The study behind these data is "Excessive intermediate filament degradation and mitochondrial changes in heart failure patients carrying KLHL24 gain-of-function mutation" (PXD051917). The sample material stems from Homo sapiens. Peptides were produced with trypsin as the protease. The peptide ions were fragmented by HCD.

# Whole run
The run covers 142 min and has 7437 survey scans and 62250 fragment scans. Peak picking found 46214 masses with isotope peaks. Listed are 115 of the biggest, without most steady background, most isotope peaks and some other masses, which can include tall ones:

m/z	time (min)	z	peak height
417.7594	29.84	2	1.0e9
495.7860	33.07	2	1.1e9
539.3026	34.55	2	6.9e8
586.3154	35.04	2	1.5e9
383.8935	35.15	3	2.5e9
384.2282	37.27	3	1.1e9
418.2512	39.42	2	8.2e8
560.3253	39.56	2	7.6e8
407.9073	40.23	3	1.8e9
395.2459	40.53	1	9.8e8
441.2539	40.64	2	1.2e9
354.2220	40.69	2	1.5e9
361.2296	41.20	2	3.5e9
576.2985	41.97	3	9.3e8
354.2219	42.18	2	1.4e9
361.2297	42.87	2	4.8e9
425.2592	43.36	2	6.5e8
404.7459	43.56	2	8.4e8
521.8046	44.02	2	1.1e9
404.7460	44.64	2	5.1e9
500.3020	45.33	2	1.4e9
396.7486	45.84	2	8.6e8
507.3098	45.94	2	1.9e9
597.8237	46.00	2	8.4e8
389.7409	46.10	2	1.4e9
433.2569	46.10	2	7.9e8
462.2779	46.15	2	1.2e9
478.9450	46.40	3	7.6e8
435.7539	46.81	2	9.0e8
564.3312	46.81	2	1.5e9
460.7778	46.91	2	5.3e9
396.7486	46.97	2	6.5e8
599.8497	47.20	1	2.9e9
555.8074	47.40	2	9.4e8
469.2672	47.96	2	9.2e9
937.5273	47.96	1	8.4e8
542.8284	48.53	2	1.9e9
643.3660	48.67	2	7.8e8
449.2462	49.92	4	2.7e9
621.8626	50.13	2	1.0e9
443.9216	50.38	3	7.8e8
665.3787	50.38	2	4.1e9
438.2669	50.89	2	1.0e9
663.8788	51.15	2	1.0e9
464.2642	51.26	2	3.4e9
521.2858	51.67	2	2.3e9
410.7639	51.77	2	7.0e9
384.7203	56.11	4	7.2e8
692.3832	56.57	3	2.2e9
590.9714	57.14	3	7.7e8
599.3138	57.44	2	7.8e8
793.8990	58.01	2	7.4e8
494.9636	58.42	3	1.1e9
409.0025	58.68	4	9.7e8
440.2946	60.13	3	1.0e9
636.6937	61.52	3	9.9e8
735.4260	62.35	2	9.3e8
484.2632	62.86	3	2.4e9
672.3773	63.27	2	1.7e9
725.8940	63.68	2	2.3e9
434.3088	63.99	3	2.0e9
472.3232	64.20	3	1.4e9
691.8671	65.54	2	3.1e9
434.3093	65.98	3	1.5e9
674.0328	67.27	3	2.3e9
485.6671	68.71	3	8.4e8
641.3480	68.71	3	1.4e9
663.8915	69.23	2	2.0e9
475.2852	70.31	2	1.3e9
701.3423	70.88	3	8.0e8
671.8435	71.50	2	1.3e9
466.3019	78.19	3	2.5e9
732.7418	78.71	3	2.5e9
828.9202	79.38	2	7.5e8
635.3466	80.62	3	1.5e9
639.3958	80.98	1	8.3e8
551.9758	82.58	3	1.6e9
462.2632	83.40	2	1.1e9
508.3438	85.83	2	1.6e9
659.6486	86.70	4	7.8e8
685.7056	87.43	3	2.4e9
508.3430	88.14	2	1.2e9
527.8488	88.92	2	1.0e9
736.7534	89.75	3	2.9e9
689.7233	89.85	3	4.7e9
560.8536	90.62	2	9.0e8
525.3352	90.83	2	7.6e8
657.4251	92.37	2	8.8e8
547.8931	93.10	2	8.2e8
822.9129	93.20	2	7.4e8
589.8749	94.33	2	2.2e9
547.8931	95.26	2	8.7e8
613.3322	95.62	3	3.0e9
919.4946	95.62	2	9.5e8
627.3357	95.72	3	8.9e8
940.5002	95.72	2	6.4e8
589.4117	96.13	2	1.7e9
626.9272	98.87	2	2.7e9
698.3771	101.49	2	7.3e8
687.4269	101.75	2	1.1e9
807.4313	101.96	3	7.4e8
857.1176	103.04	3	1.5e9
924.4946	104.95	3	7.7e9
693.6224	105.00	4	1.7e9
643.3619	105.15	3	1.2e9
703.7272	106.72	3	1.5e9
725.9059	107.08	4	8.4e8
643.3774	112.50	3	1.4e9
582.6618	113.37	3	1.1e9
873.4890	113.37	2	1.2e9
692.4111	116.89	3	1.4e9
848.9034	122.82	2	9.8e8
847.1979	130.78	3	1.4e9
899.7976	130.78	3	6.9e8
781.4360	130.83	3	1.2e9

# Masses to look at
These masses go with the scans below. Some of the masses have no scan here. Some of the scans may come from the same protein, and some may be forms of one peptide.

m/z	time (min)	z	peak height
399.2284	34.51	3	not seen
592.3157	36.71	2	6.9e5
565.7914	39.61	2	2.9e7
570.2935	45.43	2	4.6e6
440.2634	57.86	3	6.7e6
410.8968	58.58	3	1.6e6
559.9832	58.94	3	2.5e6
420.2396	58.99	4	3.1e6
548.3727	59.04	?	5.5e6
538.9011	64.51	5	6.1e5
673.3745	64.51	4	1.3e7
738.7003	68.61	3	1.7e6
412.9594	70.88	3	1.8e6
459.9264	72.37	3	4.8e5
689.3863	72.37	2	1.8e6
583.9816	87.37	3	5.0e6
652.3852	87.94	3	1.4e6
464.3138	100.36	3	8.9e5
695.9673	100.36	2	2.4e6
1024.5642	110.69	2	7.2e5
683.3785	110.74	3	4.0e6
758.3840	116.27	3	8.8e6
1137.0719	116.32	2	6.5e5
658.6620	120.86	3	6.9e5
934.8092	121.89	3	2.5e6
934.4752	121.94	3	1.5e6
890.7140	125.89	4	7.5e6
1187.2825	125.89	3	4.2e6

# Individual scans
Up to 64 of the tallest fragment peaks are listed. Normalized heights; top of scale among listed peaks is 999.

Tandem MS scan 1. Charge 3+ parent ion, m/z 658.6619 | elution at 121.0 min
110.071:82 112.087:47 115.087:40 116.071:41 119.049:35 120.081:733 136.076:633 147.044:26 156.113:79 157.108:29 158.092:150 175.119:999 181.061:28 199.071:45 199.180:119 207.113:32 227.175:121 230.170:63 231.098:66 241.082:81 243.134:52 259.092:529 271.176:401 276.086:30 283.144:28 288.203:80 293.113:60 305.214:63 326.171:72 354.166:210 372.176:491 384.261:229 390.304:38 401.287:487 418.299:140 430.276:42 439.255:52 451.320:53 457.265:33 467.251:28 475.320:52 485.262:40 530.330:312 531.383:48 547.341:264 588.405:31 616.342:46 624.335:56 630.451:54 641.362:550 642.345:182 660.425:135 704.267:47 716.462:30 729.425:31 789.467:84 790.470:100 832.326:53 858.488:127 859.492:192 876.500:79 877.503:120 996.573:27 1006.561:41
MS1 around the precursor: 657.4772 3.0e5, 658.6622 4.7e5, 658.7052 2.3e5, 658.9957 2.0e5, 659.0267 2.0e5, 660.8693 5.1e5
Top hit: no reliable match

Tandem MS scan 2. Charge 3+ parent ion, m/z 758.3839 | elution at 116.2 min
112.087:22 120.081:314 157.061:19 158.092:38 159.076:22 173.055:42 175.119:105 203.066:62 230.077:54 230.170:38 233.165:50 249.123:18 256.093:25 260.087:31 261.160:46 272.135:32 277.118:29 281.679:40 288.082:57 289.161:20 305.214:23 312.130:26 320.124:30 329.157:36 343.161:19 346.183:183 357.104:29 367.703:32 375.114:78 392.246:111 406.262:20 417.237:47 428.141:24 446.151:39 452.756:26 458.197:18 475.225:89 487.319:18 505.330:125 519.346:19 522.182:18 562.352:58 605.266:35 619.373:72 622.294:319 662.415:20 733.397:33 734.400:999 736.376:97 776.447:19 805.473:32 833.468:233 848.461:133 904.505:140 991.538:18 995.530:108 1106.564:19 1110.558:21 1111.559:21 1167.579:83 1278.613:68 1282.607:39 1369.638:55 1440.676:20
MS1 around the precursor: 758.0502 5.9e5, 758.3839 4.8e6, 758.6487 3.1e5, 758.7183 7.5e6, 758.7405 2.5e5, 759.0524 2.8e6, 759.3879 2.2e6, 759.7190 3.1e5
Top hit: [TMTpro]-SLGGDVASDGDFLIFEGNR 0.99
From: Transcription elongation factor SPT5 (SUPT5H, O00267)
Assignments: 112.09 (immonium R-17), 120.08 (immonium F), 158.09 (y(1)-17), 159.08 (int. AS), 173.06 (int. GD), 175.12 (y(1)), 203.07 (int. SD), 230.08 (int. GGD), 233.17 (int. FL-28), 249.12 (int. FE-28), 260.09 (int. SDG), 261.16 (int. FL), 272.14 (y(2)-17), 277.12 (int. FE), 288.08 (int. DGD), 289.16 (y(2)), 305.21 (intact tag), 320.12 (int. GDF), 329.16 (y(3)-17), 343.16 (int. LGGD), 346.18 (y(3)), 375.11 (int. SDGD), 392.25 (b(1)), 458.20 (y(4)-17), 475.23 (y(4)), 487.32 (b(2)-18), 505.33 (b(2)), 562.35 (b(3)), 605.27 (y(5)-17), 619.37 (b(4)), 622.29 (y(5)), 734.40 (b(5)), 805.47 (a(6)), 833.47 (b(6)), 848.46 (y(7)), 904.51 (b(7)), 991.54 (b(8)), 995.53 (y(8)), 1106.56 (b(9)), 1110.56 (y(9)), 1111.56 (y(9) iso1), 1167.58 (y(10)), 1278.61 (b(11)), 1282.61 (y(11)), 1369.64 (y(12)), 1440.68 (y(13))

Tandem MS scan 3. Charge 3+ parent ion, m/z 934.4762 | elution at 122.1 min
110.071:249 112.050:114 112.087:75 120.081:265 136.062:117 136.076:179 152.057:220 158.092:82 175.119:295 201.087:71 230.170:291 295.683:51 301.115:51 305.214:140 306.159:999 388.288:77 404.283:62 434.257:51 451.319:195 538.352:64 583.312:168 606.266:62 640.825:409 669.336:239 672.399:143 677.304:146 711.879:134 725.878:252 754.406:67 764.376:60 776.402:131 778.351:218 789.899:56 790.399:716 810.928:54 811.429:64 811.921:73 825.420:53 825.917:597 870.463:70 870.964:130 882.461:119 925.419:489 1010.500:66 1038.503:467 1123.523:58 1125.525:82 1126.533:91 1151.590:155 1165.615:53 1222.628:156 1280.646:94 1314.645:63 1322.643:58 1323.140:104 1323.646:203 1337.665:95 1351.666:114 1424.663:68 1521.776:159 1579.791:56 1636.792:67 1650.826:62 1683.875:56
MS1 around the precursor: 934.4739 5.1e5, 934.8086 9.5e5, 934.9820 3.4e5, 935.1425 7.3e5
Top hit: [TMTpro]-ERVPYTDDGLEAIIFTAQGDMR 0.99
From: Replication factor C subunit 2 (RFC2, P35250)
Assignments: 112.09 (immonium R-17), 120.08 (immonium F), 136.08 (immonium Y), 158.09 (y(1)-17), 175.12 (y(1)), 201.09 (int. EA), 295.68 (b(2)^2), 301.12 (int. QGD), 305.21 (intact tag), 306.16 (y(2)), 434.26 (b(1)), 583.31 (b(7)^2), 606.27 (y(5)), 640.83 (b(8)^2), 669.34 (b(9)^2), 672.40 (b(3)-17), 677.30 (y(6)), 725.88 (b(10)^2), 778.35 (y(7)), 790.40 (b(11)^2), 825.92 (b(12)^2), 882.46 (b(13)^2), 925.42 (y(8)), 1038.50 (y(9)), 1151.59 (y(10)), 1165.62 (b(7)), 1222.63 (y(11)), 1280.65 (b(8)), 1337.67 (b(9)), 1351.67 (y(12)), 1521.78 (y(14)), 1579.79 (b(11)), 1636.79 (y(15)), 1650.83 (b(12))

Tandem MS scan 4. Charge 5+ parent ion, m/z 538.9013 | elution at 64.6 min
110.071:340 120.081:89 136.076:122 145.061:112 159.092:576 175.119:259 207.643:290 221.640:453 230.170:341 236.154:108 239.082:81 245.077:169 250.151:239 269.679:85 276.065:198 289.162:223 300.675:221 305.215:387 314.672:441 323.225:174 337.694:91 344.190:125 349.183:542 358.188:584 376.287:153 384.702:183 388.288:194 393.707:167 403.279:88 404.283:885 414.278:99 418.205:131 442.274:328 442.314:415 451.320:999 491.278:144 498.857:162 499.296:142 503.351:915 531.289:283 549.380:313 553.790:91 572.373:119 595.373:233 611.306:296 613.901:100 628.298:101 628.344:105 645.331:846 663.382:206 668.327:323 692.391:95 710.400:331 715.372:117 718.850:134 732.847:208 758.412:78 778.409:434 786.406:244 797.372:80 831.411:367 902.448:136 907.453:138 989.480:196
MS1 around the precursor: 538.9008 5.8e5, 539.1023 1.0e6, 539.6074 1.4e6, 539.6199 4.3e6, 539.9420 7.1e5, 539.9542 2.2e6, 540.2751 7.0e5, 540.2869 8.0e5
Top hit: [TMTpro]-GETSGRVDDNEETIK[TMTpro]K[TMTpro] 0.99
From: Adenylate kinase isoenzyme 1 (AK1, P00568)
Assignments: 305.22 (intact tag), 442.31 (y(2)^2), 451.32 (y(1)), 491.28 (b(2)), 498.86 (y(3)^2), 549.38 (y(4)^2), 553.79 (b(8)^2), 611.31 (b(9)^2), 613.90 (y(5)^2), 668.33 (b(10)^2), 732.85 (b(11)^2), 797.37 (b(12)^2)
Further peaks fit a co-eluting peptide: [TMTpro]-HGESAWNLENR (3+, m/z 539.61): 175.12 (y(1)), 289.16 (y(2)), 418.21 (y(3)), 499.30 (b(2)), 531.29 (y(4)), 645.33 (y(5)), 715.37 (b(4)), 786.41 (b(5)), 831.41 (y(6)), 902.45 (y(7)), 989.48 (y(8))

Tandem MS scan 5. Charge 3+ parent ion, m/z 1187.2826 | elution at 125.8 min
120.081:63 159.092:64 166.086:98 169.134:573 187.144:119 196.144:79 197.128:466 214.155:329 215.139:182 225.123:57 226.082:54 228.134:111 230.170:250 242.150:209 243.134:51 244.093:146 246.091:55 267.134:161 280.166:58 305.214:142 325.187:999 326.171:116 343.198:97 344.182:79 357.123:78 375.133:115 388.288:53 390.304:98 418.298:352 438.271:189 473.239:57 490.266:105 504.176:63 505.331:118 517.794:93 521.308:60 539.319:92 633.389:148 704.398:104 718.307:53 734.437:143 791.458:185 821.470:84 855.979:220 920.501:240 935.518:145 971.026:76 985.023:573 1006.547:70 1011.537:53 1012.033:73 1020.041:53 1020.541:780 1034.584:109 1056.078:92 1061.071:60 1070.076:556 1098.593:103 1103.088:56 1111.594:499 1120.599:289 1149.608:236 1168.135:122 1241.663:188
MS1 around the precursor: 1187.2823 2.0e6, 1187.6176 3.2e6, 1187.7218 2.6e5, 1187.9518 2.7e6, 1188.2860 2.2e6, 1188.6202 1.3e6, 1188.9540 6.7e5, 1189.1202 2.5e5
Top hit: [TMTpro]-LSQTSNVDK[TMTpro]EEEAVTIEMNEPVQLTF 0.99
From: Proliferating cell nuclear antigen (PCNA, P12004)
Assignments: 120.08 (immonium F), 166.09 (y(1)), 169.13 (int. PV-28), 187.14 (int. TI-28), 197.13 (int. PV), 214.16 (int. QL-28), 215.14 (int. TI), 225.12 (int. IE-18), 226.08 (int. NE-18), 228.13 (int. VQ), 242.15 (int. QL), 243.13 (int. IE), 244.09 (int. NE), 246.09 (int. MN), 267.13 (y(2)), 305.21 (intact tag), 325.19 (int. PVQ), 326.17 (int. EPV), 343.20 (int. QLT), 344.18 (int. TIE), 357.12 (int. EMN-18), 375.13 (int. EMN), 390.30 (a(1)), 418.30 (b(1)), 438.27 (int. PVQL), 490.27 (y(4)-18), 504.18 (int. EMNE), 505.33 (b(2)), 539.32 (int. PVQLT), 633.39 (b(3)), 704.40 (y(6)), 734.44 (b(4)), 791.46 (b(9)^2), 821.47 (b(5)), 855.98 (b(10)^2), 920.50 (b(11)^2), 935.52 (b(6)), 985.02 (b(12)^2), 1011.54 (b(13)-18^2), 1012.03 (b(13)-17^2), 1020.54 (b(13)^2), 1034.58 (b(7)), 1061.07 (b(14)-18^2), 1070.08 (b(14)^2), 1111.59 (b(15)-18^2), 1120.60 (b(15)^2), 1149.61 (b(8)), 1168.14 (b(16)-18^2), 1241.66 (b(17)^2)

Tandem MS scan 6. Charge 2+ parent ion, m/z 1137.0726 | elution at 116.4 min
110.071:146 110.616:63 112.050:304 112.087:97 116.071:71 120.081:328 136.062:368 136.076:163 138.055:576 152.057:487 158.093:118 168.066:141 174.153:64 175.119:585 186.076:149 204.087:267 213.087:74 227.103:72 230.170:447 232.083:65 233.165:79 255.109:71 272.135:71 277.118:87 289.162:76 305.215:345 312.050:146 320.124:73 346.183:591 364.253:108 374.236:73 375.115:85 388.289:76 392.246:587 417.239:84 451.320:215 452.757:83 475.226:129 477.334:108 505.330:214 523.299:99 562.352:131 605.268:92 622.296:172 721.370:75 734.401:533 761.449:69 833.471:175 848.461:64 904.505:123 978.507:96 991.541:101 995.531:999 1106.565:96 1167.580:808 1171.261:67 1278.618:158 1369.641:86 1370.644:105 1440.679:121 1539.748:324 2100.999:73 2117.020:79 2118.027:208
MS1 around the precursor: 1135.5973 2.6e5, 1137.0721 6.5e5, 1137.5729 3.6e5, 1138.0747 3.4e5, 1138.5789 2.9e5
The same neutral mass as scan 2, in a different charge state and at about the same time. Recurring here: that scan's y(3), y(4), y(5), y(7), y(8), y(10), y(12) and y(13).
Top hit: [TMTpro]-SLGGDVASDGDFLIFEGNR 0.99
From: Transcription elongation factor SPT5 (SUPT5H, O00267)
Assignments: 112.09 (immonium R-17), 120.08 (immonium F), 158.09 (y(1)-17), 175.12 (y(1)), 272.14 (y(2)-17), 277.12 (int. FE), 289.16 (y(2)), 305.22 (intact tag), 320.12 (int. GDF), 346.18 (y(3)), 364.25 (a(1)), 375.12 (int. SDGD), 392.25 (b(1)), 475.23 (y(4)), 477.33 (a(2)), 505.33 (b(2)), 562.35 (b(3)), 605.27 (y(5)-17), 622.30 (y(5)), 734.40 (b(5)), 833.47 (b(6)), 848.46 (y(7)), 904.51 (b(7)), 978.51 (y(8)-17), 991.54 (b(8)), 995.53 (y(8)), 1106.57 (b(9)), 1167.58 (y(10)), 1278.62 (b(11)), 1369.64 (y(12)), 1370.64 (y(12) iso1), 1440.68 (y(13)), 1539.75 (y(14))

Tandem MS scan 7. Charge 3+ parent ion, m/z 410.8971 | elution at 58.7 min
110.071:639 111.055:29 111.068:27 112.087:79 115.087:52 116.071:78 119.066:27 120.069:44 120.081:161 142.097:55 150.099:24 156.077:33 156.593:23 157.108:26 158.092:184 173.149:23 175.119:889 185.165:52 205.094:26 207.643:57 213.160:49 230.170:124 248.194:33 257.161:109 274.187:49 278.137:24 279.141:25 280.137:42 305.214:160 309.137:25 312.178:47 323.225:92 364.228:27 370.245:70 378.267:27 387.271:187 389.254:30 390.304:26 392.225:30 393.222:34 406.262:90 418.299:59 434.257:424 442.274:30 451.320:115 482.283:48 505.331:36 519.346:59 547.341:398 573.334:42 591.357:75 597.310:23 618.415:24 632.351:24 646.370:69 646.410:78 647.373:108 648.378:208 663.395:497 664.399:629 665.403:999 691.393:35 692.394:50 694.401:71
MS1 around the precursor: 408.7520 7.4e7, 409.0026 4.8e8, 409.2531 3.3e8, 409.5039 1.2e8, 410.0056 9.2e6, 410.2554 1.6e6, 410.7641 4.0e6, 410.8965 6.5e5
Top hit: [TMTpro]-LSEDGLHR 0.98
From: Transcription factor ETV6 (ETV6, P41212)
Assignments: 110.07 (immonium H), 112.09 (immonium R-17), 156.59 (y(2)^2), 157.11 (y(1)-18), 158.09 (y(1)-17), 175.12 (y(1)), 305.21 (intact tag), 312.18 (y(2)), 390.30 (a(1)), 418.30 (b(1)), 482.28 (y(4)), 505.33 (b(2)), 597.31 (y(5))

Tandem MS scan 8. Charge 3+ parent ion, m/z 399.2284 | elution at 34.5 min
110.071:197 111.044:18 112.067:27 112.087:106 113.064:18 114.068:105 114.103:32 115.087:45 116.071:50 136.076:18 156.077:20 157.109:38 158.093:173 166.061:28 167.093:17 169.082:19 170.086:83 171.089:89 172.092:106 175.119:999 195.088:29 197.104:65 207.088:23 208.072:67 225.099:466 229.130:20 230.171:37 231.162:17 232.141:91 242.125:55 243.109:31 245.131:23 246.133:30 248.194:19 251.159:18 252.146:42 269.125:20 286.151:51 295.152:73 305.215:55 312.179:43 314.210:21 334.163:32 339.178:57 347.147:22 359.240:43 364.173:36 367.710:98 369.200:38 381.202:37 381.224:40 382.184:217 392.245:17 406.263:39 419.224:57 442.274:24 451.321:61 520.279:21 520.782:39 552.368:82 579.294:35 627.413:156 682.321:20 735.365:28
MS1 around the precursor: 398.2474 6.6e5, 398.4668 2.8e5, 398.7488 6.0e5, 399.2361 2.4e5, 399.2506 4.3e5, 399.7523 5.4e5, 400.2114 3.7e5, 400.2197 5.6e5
Top hit: [TMTpro]-RSSSDIAR 0.80
From: Polyhomeotic-like protein 1 (PHC1, P78364), if the peptide is right
Assignments: 112.09 (immonium R-17), 157.11 (y(1)-18), 158.09 (y(1)-17), 175.12 (y(1)), 229.13 (y(2)-17), 231.16 (b(1)^2), 305.22 (intact tag), 359.24 (y(3)), 419.22 (b(5)^2), 735.37 (y(7))

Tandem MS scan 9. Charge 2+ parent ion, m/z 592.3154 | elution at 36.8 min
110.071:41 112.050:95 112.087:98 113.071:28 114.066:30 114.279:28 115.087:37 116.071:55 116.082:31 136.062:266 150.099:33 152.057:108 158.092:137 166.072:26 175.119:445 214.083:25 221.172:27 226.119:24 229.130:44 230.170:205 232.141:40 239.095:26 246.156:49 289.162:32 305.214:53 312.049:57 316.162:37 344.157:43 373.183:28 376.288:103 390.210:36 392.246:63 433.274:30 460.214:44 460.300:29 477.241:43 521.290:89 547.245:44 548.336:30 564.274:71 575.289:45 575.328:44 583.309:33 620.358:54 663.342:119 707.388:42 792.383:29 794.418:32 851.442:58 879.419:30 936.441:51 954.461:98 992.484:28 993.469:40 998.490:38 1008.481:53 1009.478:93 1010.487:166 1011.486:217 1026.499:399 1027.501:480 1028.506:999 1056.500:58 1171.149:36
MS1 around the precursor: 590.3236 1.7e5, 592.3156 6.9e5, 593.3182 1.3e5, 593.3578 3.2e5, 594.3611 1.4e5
Top hit: [TMTpro]-SEVSSGSAR 0.99
From: Adenylate kinase isoenzyme 1 (AK1, P00568)
Assignments: 112.09 (immonium R-17), 158.09 (y(1)-17), 175.12 (y(1)), 229.13 (y(2)-17), 246.16 (y(2)), 305.21 (intact tag), 316.16 (y(3)-17), 373.18 (y(4)-17), 390.21 (y(4)), 392.25 (b(1)), 460.21 (y(5)-17), 477.24 (y(5)), 521.29 (b(2)), 547.25 (y(6)-17), 564.27 (y(6)), 583.31 (p-18^2), 620.36 (b(3)), 663.34 (y(7)), 707.39 (b(4)), 792.38 (y(8)), 794.42 (b(5)), 851.44 (b(6))

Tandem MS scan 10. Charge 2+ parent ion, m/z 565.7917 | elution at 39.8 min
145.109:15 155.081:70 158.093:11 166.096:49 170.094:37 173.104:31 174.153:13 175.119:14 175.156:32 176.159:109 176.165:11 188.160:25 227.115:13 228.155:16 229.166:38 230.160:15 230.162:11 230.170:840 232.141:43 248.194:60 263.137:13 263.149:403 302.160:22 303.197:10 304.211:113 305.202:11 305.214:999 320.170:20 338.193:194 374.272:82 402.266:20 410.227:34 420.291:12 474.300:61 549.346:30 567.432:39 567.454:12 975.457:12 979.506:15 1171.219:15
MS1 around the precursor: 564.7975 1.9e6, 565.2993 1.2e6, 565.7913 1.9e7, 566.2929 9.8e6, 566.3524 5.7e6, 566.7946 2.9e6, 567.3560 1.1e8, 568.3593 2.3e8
Top hit: not identified

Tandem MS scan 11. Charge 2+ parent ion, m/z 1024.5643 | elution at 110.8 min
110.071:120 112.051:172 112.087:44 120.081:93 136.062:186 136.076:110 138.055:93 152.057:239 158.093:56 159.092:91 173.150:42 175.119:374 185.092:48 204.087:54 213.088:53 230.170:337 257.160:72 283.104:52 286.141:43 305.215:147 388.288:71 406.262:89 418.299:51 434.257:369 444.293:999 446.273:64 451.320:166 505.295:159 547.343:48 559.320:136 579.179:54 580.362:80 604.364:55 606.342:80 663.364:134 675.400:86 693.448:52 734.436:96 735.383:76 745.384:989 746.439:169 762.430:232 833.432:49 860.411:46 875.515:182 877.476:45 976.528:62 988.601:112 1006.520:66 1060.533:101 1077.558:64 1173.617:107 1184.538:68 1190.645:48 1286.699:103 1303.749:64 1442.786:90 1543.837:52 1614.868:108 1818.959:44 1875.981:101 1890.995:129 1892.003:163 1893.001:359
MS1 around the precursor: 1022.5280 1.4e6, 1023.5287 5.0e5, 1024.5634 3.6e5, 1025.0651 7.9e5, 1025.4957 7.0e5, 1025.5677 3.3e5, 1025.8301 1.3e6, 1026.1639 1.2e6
Top hit: [TMTpro]-EATGVLLSIDGEDGIVR 0.99
From: Transcription elongation factor SPT5 (SUPT5H, O00267)
Assignments: 112.09 (immonium R-17), 158.09 (y(1)-17), 175.12 (y(1)), 257.16 (y(2)-17), 286.14 (int. IDG), 305.22 (intact tag), 406.26 (a(1)), 434.26 (b(1)), 444.29 (y(4)), 505.30 (b(2)), 559.32 (y(5)), 606.34 (b(3)), 663.36 (b(4)), 734.44 (a(5)), 745.38 (y(7)), 762.43 (b(5)), 860.41 (y(8)), 875.52 (b(6)), 988.60 (b(7)), 1060.53 (y(10)), 1173.62 (y(11)), 1286.70 (y(12)), 1303.75 (b(10)), 1442.79 (y(14)), 1543.84 (y(15)), 1614.87 (y(16))
Further peaks fit a co-eluting peptide: [TMTpro]-SVEDLQWSPTENTVFASC[Carbamidomethyl]SADASIR (3+, m/z 1025.49): 446.27 (y(4)), 735.38 (b(4)), 976.53 (b(6)), 1184.54 (y(11))

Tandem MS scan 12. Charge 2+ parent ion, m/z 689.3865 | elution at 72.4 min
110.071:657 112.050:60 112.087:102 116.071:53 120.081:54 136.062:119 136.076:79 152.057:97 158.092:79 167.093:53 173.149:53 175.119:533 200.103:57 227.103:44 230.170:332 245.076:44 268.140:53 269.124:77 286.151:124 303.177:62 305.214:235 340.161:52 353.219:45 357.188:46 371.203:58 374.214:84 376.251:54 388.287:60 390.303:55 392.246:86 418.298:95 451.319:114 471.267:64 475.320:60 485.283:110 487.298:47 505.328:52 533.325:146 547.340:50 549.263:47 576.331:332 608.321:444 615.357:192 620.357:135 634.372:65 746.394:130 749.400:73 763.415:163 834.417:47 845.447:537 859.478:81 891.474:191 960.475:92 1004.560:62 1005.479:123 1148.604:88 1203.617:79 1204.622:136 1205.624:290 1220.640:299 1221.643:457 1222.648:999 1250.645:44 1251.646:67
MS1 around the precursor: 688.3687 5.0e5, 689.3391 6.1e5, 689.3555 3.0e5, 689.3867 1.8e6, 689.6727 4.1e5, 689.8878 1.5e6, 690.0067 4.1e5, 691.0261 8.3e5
Top hit: [TMTpro]-LDTEQLAQR 0.99
From: Serine/threonine-protein kinase tousled-like 2 (TLK2, Q86UE8)
Assignments: 112.09 (immonium R-17), 158.09 (y(1)-17), 175.12 (y(1)), 286.15 (y(2)-17), 303.18 (y(2)), 305.21 (intact tag), 357.19 (y(3)-17), 374.21 (y(3)), 390.30 (a(1)), 418.30 (b(1)), 487.30 (y(4)), 505.33 (a(2)), 533.33 (b(2)), 615.36 (y(5)), 634.37 (b(3)), 763.42 (b(4)), 845.45 (y(7)), 891.47 (b(5)), 960.48 (y(8)), 1004.56 (b(6))

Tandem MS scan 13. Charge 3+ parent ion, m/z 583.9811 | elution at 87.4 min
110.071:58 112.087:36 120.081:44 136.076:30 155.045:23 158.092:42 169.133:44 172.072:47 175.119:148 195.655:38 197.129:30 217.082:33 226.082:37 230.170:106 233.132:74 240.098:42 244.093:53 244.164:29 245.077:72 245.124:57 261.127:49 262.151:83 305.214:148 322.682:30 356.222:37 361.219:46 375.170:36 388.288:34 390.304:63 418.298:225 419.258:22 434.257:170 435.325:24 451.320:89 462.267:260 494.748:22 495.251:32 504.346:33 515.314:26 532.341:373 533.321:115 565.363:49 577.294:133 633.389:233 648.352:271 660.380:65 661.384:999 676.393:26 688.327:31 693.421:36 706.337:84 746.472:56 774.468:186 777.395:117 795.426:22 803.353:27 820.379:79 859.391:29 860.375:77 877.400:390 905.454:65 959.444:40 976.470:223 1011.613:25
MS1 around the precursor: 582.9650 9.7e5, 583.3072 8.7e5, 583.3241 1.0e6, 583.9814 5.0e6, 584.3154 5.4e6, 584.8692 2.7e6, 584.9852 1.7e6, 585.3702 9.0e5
Top hit: [TMTpro]-LNEIVGNEDTVSR 0.99
From: Replication factor C subunit 2 (RFC2, P35250)
Assignments: 112.09 (immonium R-17), 158.09 (y(1)-17), 172.07 (int. GN), 175.12 (y(1)), 217.08 (int. DT), 226.08 (int. NE-18), 244.09 (int. NE), 245.08 (int. ED), 245.12 (y(2)-17), 262.15 (y(2)), 305.21 (intact tag), 361.22 (y(3)), 390.30 (a(1)), 418.30 (b(1)), 462.27 (y(4)), 504.35 (a(2)), 515.31 (b(2)-17), 532.34 (b(2)), 577.29 (y(5)), 633.39 (a(3)), 661.38 (b(3)), 688.33 (y(6)-18), 706.34 (y(6)), 746.47 (a(4)), 774.47 (b(4)), 803.35 (y(7)-17), 820.38 (y(7)), 859.39 (y(8)-18), 860.38 (y(8)-17), 877.40 (y(8)), 959.44 (y(9)-17), 976.47 (y(9))

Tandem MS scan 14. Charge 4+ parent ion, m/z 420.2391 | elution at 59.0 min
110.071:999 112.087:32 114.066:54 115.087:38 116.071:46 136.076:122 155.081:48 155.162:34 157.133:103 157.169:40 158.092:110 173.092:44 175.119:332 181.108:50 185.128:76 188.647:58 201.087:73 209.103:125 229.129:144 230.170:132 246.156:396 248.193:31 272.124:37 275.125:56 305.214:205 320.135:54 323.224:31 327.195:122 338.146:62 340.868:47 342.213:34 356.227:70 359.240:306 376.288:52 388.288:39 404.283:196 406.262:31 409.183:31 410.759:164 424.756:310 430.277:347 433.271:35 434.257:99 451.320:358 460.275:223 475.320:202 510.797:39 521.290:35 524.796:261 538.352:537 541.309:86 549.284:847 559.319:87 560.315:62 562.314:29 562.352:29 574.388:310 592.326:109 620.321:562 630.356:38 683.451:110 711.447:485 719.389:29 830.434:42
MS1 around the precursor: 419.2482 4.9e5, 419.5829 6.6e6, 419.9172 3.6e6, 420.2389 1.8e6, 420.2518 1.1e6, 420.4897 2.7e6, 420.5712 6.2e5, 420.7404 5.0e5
Top hit: [TMTpro]-VAVHHAEAEALAR 0.99
From: Acyl-coenzyme A thioesterase MBLAC2 (MBLAC2, Q68D91)
Assignments: 110.07 (immonium H), 112.09 (immonium R-17), 157.13 (int. AL-28), 158.09 (y(1)-17), 173.09 (int. AE-28), 175.12 (y(1)), 181.11 (int. HA-28), 185.13 (int. AL), 201.09 (int. AE), 209.10 (int. HA), 229.13 (y(2)-17), 246.16 (y(2)), 272.12 (int. AEA), 275.13 (int. HH), 305.21 (intact tag), 320.14 (int. HAE-18), 338.15 (int. HAE), 342.21 (y(3)-17), 356.23 (b(4)^2), 359.24 (y(3)), 376.29 (a(1)), 404.28 (b(1)), 409.18 (int. HAEA), 424.76 (b(5)^2), 430.28 (y(4)), 460.28 (b(6)^2), 475.32 (b(2)), 524.80 (b(7)^2), 541.31 (y(5)-18), 559.32 (y(5)), 560.32 (b(8)^2), 574.39 (b(3)), 630.36 (y(6)), 683.45 (a(4)), 711.45 (b(4)), 830.43 (y(8))

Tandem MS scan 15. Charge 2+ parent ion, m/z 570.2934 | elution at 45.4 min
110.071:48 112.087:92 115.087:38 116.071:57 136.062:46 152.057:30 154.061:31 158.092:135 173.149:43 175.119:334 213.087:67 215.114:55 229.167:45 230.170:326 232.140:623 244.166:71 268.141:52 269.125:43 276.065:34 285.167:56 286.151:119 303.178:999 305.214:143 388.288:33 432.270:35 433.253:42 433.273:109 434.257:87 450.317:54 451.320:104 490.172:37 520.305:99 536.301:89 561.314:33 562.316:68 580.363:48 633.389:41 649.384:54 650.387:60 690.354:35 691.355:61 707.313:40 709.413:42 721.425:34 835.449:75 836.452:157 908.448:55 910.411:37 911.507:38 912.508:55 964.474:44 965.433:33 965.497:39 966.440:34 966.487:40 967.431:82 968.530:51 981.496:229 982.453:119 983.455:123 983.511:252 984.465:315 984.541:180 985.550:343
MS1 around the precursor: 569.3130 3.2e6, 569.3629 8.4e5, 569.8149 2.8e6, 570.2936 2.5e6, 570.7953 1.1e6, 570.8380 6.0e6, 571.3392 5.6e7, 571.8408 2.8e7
Top hit: [TMTpro]-QSLC[Carbamidomethyl]DGR 0.98
From: Laminin subunit alpha-4 (LAMA4, Q16363)
Assignments: 112.09 (immonium R-17), 158.09 (y(1)-17), 175.12 (y(1)), 215.11 (y(2)-17), 232.14 (y(2)), 305.21 (intact tag), 433.27 (b(1)), 490.17 (y(4)-17), 520.31 (b(2)), 633.39 (b(3)), 707.31 (y(6)), 908.45 (b(5))

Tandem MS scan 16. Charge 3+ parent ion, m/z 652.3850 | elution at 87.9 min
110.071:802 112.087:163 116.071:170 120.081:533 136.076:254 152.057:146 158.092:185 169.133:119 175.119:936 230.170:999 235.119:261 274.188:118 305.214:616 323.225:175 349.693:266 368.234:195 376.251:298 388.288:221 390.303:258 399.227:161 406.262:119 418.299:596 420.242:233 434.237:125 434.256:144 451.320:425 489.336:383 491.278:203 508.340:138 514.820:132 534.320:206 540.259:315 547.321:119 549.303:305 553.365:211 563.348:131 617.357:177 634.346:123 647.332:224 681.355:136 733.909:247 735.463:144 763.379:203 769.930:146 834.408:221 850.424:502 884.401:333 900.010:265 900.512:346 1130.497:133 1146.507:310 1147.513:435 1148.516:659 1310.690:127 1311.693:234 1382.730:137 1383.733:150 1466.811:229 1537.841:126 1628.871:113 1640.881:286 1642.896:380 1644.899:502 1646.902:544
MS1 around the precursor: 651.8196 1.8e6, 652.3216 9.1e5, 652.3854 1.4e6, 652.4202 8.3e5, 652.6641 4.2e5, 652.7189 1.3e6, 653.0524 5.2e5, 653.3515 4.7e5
Top hit: [TMTpro]-LAPSK[TMTpro]PFTGC[Carbamidomethyl]IR 0.90
From: Laminin subunit alpha-4 (LAMA4, Q16363)
Assignments: 112.09 (immonium R-17), 120.08 (immonium F), 158.09 (y(1)-17), 175.12 (y(1)), 305.21 (intact tag), 390.30 (a(1)), 418.30 (b(1)), 489.34 (b(2)), 553.37 (b(5)^2), 733.91 (y(10)^2), 850.42 (y(7)), 1466.81 (y(10)), 1537.84 (y(11))

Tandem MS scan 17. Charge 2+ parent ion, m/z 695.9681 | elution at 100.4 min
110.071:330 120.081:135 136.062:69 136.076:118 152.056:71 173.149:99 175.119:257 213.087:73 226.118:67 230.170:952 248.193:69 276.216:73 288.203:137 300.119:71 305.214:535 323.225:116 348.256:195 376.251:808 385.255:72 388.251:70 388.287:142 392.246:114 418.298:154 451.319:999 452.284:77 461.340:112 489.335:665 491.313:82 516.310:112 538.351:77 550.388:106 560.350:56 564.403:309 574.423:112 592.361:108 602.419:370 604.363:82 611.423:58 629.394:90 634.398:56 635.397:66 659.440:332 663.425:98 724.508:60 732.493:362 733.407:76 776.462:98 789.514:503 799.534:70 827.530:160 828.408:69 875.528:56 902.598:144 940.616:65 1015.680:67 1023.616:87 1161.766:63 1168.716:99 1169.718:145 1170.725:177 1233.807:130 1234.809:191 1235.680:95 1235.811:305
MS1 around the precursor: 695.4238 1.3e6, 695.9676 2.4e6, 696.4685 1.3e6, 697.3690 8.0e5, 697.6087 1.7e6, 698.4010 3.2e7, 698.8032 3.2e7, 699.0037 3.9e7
Top hit: [TMTpro]-ALLGPALK[TMTpro] 0.99
From: Replication factor C subunit 2 (RFC2, P35250)
Assignments: 226.12 (int. GPA), 305.21 (intact tag), 348.26 (a(1)), 376.25 (b(1)), 451.32 (y(1)), 461.34 (a(2)), 489.34 (b(2)), 564.40 (y(2)), 574.42 (a(3)), 602.42 (b(3)), 659.44 (b(4)), 732.49 (y(4)), 789.51 (y(5)), 799.53 (a(6)), 827.53 (b(6)), 902.60 (y(6)), 940.62 (b(7)), 1015.68 (y(7))

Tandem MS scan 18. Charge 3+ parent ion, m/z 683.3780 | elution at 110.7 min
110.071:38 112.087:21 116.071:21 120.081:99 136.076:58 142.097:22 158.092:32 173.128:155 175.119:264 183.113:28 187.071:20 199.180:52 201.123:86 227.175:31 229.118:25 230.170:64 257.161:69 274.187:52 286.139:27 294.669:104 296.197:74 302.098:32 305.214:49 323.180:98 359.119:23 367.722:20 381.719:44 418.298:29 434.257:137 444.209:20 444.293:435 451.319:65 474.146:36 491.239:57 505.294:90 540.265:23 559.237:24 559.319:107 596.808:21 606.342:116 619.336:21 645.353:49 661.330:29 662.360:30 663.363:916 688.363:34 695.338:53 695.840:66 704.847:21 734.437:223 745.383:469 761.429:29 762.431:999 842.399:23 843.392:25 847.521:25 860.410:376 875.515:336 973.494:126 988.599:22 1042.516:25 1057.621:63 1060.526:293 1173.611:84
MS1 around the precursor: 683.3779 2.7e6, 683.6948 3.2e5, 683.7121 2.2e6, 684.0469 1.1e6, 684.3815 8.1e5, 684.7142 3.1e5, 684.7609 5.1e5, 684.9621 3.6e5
Same neutral mass as scan 11, in a different charge state and at about the same time. Recurring here: scan 11's b(7), y(1), y(4), y(5), y(7), y(8), y(10) and y(11).
Top hit: [TMTpro]-EATGVLLSIDGEDGIVR 0.99
From: Transcription elongation factor SPT5 (SUPT5H, O00267)
Assignments: 112.09 (immonium R-17), 158.09 (y(1)-17), 173.13 (int. LS-28), 175.12 (y(1)), 183.11 (int. LS-18), 187.07 (int. GE), 199.18 (int. LL-28), 201.12 (int. LS), 227.18 (int. LL), 229.12 (int. ID), 257.16 (y(2)-17), 274.19 (y(2)), 286.14 (int. IDG), 302.10 (int. DGE), 305.21 (intact tag), 359.12 (int. GEDG), 434.26 (b(1)), 444.29 (y(4)), 505.29 (b(2)), 559.32 (y(5)), 606.34 (b(3)), 645.35 (b(4)-18), 663.36 (b(4)), 688.36 (y(6)), 734.44 (a(5)), 745.38 (y(7)), 762.43 (b(5)), 842.40 (y(8)-18), 843.39 (y(8)-17), 847.52 (a(6)), 860.41 (y(8)), 875.52 (b(6)), 973.49 (y(9)), 988.60 (b(7)), 1042.52 (y(10)-18), 1057.62 (b(8)-18), 1060.53 (y(10)), 1173.61 (y(11))

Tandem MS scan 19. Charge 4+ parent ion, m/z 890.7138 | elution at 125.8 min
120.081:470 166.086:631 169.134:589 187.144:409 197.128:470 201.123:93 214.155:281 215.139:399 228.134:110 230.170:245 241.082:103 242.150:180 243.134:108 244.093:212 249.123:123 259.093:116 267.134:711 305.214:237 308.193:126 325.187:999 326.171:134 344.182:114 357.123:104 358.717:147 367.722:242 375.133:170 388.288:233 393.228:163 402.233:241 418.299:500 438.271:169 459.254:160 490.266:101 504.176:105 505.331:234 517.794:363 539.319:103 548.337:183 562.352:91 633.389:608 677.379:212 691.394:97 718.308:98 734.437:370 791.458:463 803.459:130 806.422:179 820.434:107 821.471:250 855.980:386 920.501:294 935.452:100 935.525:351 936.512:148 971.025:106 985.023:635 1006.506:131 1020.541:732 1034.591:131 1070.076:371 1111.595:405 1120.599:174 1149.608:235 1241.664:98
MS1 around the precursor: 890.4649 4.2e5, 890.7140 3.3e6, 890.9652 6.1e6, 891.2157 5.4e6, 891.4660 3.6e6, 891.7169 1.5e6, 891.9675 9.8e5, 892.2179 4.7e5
The same neutral mass as scan 5, in a different charge state and at about the same time. Recurring here: that scan's b(11)^2, b(12)^2, b(13)^2, b(14)^2, b(15)^2, b(17)^2, y(1) and y(2).
Top hit: [TMTpro]-LSQTSNVDK[TMTpro]EEEAVTIEMNEPVQLTF 0.99
From: Proliferating cell nuclear antigen (PCNA, P12004)
Assignments: 120.08 (immonium F), 166.09 (y(1)), 169.13 (int. PV-28), 187.14 (int. TI-28), 197.13 (int. PV), 201.12 (int. VT), 214.16 (int. QL-28), 215.14 (int. TI), 228.13 (int. VQ), 241.08 (int. EE-18), 242.15 (int. QL), 243.13 (int. IE), 244.09 (int. NE), 249.12 (y(2)-18), 259.09 (int. EE), 267.13 (y(2)), 305.21 (intact tag), 325.19 (int. PVQ), 326.17 (int. EPV), 344.18 (int. TIE), 357.12 (int. EMN-18), 375.13 (int. EMN), 418.30 (b(1)), 438.27 (int. PVQL), 490.27 (y(4)-18), 504.18 (int. EMNE), 505.33 (b(2)), 539.32 (int. PVQLT), 548.34 (int. DK[TMTpro]), 562.35 (int. K[TMTpro]E), 633.39 (b(3)), 677.38 (int. DK[TMTpro]E), 691.39 (int. K[TMTpro]EE), 734.44 (b(4)), 791.46 (b(9)^2), 803.46 (b(5)-18), 806.42 (int. DK[TMTpro]EE), 820.43 (int. K[TMTpro]EEE), 821.47 (b(5)), 855.98 (b(10)^2), 920.50 (b(11)^2), 985.02 (b(12)^2), 1020.54 (b(13)^2), 1070.08 (b(14)^2), 1111.60 (b(15)-18^2), 1120.60 (b(15)^2), 1149.61 (b(8)), 1241.66 (b(17)^2)

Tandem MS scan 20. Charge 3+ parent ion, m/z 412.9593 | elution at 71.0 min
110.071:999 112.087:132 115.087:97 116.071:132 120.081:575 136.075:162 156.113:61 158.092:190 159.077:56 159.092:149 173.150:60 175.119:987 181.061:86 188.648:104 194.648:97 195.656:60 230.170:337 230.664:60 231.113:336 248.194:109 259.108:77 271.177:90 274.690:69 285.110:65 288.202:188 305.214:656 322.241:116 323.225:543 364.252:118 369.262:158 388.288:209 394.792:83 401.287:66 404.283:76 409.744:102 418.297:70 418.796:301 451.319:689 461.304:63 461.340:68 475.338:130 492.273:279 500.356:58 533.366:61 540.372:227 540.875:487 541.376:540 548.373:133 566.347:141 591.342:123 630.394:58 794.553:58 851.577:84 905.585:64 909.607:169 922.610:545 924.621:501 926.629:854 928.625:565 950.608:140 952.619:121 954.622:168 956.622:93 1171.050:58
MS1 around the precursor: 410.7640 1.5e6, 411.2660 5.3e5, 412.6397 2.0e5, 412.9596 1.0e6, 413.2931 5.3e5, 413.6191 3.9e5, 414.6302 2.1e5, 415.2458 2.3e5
Top hit: not identified

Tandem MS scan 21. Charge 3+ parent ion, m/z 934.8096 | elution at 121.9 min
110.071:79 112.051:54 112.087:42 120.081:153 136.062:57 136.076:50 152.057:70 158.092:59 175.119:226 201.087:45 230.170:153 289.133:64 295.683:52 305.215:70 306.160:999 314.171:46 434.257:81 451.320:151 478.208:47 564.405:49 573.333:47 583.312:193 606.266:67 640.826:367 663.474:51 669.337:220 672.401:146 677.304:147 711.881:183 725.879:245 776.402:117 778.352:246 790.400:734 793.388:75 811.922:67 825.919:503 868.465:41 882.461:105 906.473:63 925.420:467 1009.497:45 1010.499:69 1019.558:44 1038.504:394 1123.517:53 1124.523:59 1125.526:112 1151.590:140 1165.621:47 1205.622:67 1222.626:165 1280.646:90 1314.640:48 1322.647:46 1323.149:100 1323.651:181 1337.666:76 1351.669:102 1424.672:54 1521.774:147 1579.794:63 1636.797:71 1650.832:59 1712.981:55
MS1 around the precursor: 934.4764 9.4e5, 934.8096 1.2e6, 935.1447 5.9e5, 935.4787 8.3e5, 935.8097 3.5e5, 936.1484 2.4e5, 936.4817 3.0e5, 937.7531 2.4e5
Top hit: [TMTpro]-ERVPYTDDGLEAIIFTAQGDMR with an M+1 precursor 0.99
From: Replication factor C subunit 2 (RFC2, P35250)
Assignments: 112.09 (immonium R-17), 120.08 (immonium F), 136.08 (immonium Y), 158.09 (y(1)-17), 175.12 (y(1)), 201.09 (int. EA), 289.13 (y(2)-17), 295.68 (b(2)^2), 305.22 (intact tag), 306.16 (y(2)), 314.17 (int. LEA), 434.26 (b(1)), 478.21 (y(4)), 573.33 (b(2)-17), 583.31 (b(7)^2), 606.27 (y(5)), 640.83 (b(8)^2), 669.34 (b(9)^2), 672.40 (b(3)-17), 677.30 (y(6)), 725.88 (b(10)^2), 778.35 (y(7)), 790.40 (b(11)^2), 825.92 (b(12)^2), 882.46 (b(13)^2), 925.42 (y(8)), 1038.50 (y(9)), 1151.59 (y(10)), 1165.62 (b(7)), 1222.63 (y(11)), 1280.65 (b(8)), 1337.67 (b(9)), 1351.67 (y(12)), 1521.77 (y(14)), 1579.79 (b(11)), 1636.80 (y(15)), 1650.83 (b(12))

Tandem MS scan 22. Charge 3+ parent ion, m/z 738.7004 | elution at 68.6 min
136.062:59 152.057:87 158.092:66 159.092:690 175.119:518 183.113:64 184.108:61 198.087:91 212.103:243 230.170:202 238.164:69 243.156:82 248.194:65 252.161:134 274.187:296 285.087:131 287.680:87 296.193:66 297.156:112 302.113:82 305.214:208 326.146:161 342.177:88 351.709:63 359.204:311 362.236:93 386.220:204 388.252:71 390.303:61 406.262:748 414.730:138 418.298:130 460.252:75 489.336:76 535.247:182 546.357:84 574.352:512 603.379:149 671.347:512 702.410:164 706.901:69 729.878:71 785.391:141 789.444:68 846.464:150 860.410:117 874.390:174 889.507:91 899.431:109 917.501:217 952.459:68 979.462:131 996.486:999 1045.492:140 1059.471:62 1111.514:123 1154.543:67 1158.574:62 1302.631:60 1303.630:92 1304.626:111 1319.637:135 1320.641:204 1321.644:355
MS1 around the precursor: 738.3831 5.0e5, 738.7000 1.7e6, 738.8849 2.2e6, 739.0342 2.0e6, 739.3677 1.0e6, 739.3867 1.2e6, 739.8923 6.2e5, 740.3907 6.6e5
Top hit: [TMTpro]-TPAQSGAWDPNNPNTPSR 0.99
From: Transcription elongation factor SPT5 (SUPT5H, O00267)
Assignments: 158.09 (y(1)-17), 159.09 (immonium W), 175.12 (y(1)), 184.11 (int. PN-28), 212.10 (int. PN), 297.16 (int. PAQ), 302.11 (int. WD), 305.21 (intact tag), 326.15 (int. PNN), 342.18 (y(3)-17), 359.20 (y(3)), 406.26 (b(1)), 460.25 (y(4)), 546.36 (a(3)), 574.35 (b(3)), 671.35 (y(6)), 702.41 (b(4)), 785.39 (y(7)), 789.44 (b(5)), 846.46 (b(6)), 889.51 (a(7)), 899.43 (y(8)), 917.50 (b(7)), 979.46 (y(9)-17), 996.49 (y(9)), 1111.51 (y(10))

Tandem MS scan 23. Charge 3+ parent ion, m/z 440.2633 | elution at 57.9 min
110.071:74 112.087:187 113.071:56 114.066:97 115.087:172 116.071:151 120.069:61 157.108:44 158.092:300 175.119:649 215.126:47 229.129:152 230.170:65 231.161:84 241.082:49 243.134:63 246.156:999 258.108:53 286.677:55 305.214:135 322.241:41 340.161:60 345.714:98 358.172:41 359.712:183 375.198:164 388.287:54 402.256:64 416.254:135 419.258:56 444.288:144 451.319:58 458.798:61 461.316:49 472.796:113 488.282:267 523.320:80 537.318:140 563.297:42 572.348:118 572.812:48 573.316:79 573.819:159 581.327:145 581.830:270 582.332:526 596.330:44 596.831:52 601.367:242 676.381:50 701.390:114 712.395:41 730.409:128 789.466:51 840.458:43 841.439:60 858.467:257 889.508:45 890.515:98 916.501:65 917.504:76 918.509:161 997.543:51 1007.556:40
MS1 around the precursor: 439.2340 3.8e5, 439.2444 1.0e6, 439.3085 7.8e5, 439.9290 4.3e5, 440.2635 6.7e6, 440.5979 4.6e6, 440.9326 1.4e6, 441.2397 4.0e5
Top hit: [TMTpro]-RQELLEAR 0.99
From: Serine/threonine-protein kinase tousled-like 2 (TLK2, Q86UE8) (or a close relative)
Assignments: 112.09 (immonium R-17), 157.11 (y(1)-18), 158.09 (y(1)-17), 175.12 (y(1)), 229.13 (y(2)-17), 231.16 (b(1)^2), 243.13 (int. EL), 246.16 (y(2)), 258.11 (int. QE), 286.68 (b(2)-17^2), 305.21 (intact tag), 358.17 (y(3)-17), 359.71 (b(3)^2), 375.20 (y(3)), 416.25 (b(4)^2), 461.32 (b(1)), 472.80 (b(5)^2), 488.28 (y(4)), 537.32 (b(6)^2), 572.35 (b(2)-17), 601.37 (y(5)), 701.39 (b(3)-17), 712.40 (y(6)-18), 730.41 (y(6)), 840.46 (y(7)-18), 841.44 (y(7)-17), 858.47 (y(7))

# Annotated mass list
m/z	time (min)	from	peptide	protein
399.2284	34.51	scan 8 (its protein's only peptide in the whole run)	[TMTpro]-RSSSDIAR (uncertain)	PHC1, if the peptide is right (rests on one peptide)
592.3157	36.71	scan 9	[TMTpro]-SEVSSGSAR	AK1
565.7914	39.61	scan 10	unknown	-
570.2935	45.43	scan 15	[TMTpro]-QSLC[Carbamidomethyl]DGR	LAMA4
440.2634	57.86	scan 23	[TMTpro]-RQELLEAR	TLK2 (or a close relative)
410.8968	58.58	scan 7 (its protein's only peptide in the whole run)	[TMTpro]-LSEDGLHR	ETV6 (rests on one peptide)
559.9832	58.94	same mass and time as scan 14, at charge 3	[TMTpro]-VAVHHAEAEALAR	MBLAC2
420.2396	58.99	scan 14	[TMTpro]-VAVHHAEAEALAR	MBLAC2
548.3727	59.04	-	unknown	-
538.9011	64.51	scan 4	[TMTpro]-GETSGRVDDNEETIK[TMTpro]K[TMTpro]	AK1
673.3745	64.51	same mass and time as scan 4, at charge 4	[TMTpro]-GETSGRVDDNEETIK[TMTpro]K[TMTpro]	AK1
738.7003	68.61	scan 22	[TMTpro]-TPAQSGAWDPNNPNTPSR	SUPT5H
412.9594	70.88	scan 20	unknown	-
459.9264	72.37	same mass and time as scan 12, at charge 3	[TMTpro]-LDTEQLAQR	TLK2
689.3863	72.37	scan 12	[TMTpro]-LDTEQLAQR	TLK2
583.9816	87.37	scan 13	[TMTpro]-LNEIVGNEDTVSR	RFC2
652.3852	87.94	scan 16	[TMTpro]-LAPSK[TMTpro]PFTGC[Carbamidomethyl]IR	LAMA4
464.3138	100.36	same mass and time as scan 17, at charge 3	[TMTpro]-ALLGPALK[TMTpro]	RFC2
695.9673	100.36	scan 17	[TMTpro]-ALLGPALK[TMTpro]	RFC2
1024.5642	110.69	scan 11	[TMTpro]-EATGVLLSIDGEDGIVR	SUPT5H
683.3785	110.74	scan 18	[TMTpro]-EATGVLLSIDGEDGIVR	SUPT5H
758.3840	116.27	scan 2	[TMTpro]-SLGGDVASDGDFLIFEGNR	SUPT5H
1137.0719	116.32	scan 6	[TMTpro]-SLGGDVASDGDFLIFEGNR	SUPT5H
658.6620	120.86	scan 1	unknown	-
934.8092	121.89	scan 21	[TMTpro]-ERVPYTDDGLEAIIFTAQGDMR with an M+1 precursor	RFC2
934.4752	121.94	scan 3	[TMTpro]-ERVPYTDDGLEAIIFTAQGDMR	RFC2
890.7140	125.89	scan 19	[TMTpro]-LSQTSNVDK[TMTpro]EEEAVTIEMNEPVQLTF	PCNA
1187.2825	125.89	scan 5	[TMTpro]-LSQTSNVDK[TMTpro]EEEAVTIEMNEPVQLTF	PCNA

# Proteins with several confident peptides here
- Scans 2, 6, 11, 18 and 22: 3 peptides of Transcription elongation factor SPT5 (SUPT5H, O00267). These scans cover residues 347-365, 814-831 and 1050-1066 of its 1087 residues.
- Scans 3, 13, 17 and 21: 3 peptides of Replication factor C subunit 2 (RFC2, P35250). These scans cover residues 47-59, 92-99 and 209-230 of its 354 residues.
- Scans 4 and 9: 2 peptides of Adenylate kinase isoenzyme 1 (AK1, P00568). These scans cover residues 45-53 and 133-148 of its 194 residues.
- Scans 12 and 23: 2 peptides of Serine/threonine-protein kinase tousled-like 2 (TLK2, Q86UE8). These scans cover residues 12-19 and 159-167 of its 772 residues. 1 of the peptides could also come from a close relative.
- Scans 15 and 16: 2 peptides of Laminin subunit alpha-4 (LAMA4, Q16363). These scans cover residues 1724-1730 and 1783-1794 of its 1823 residues.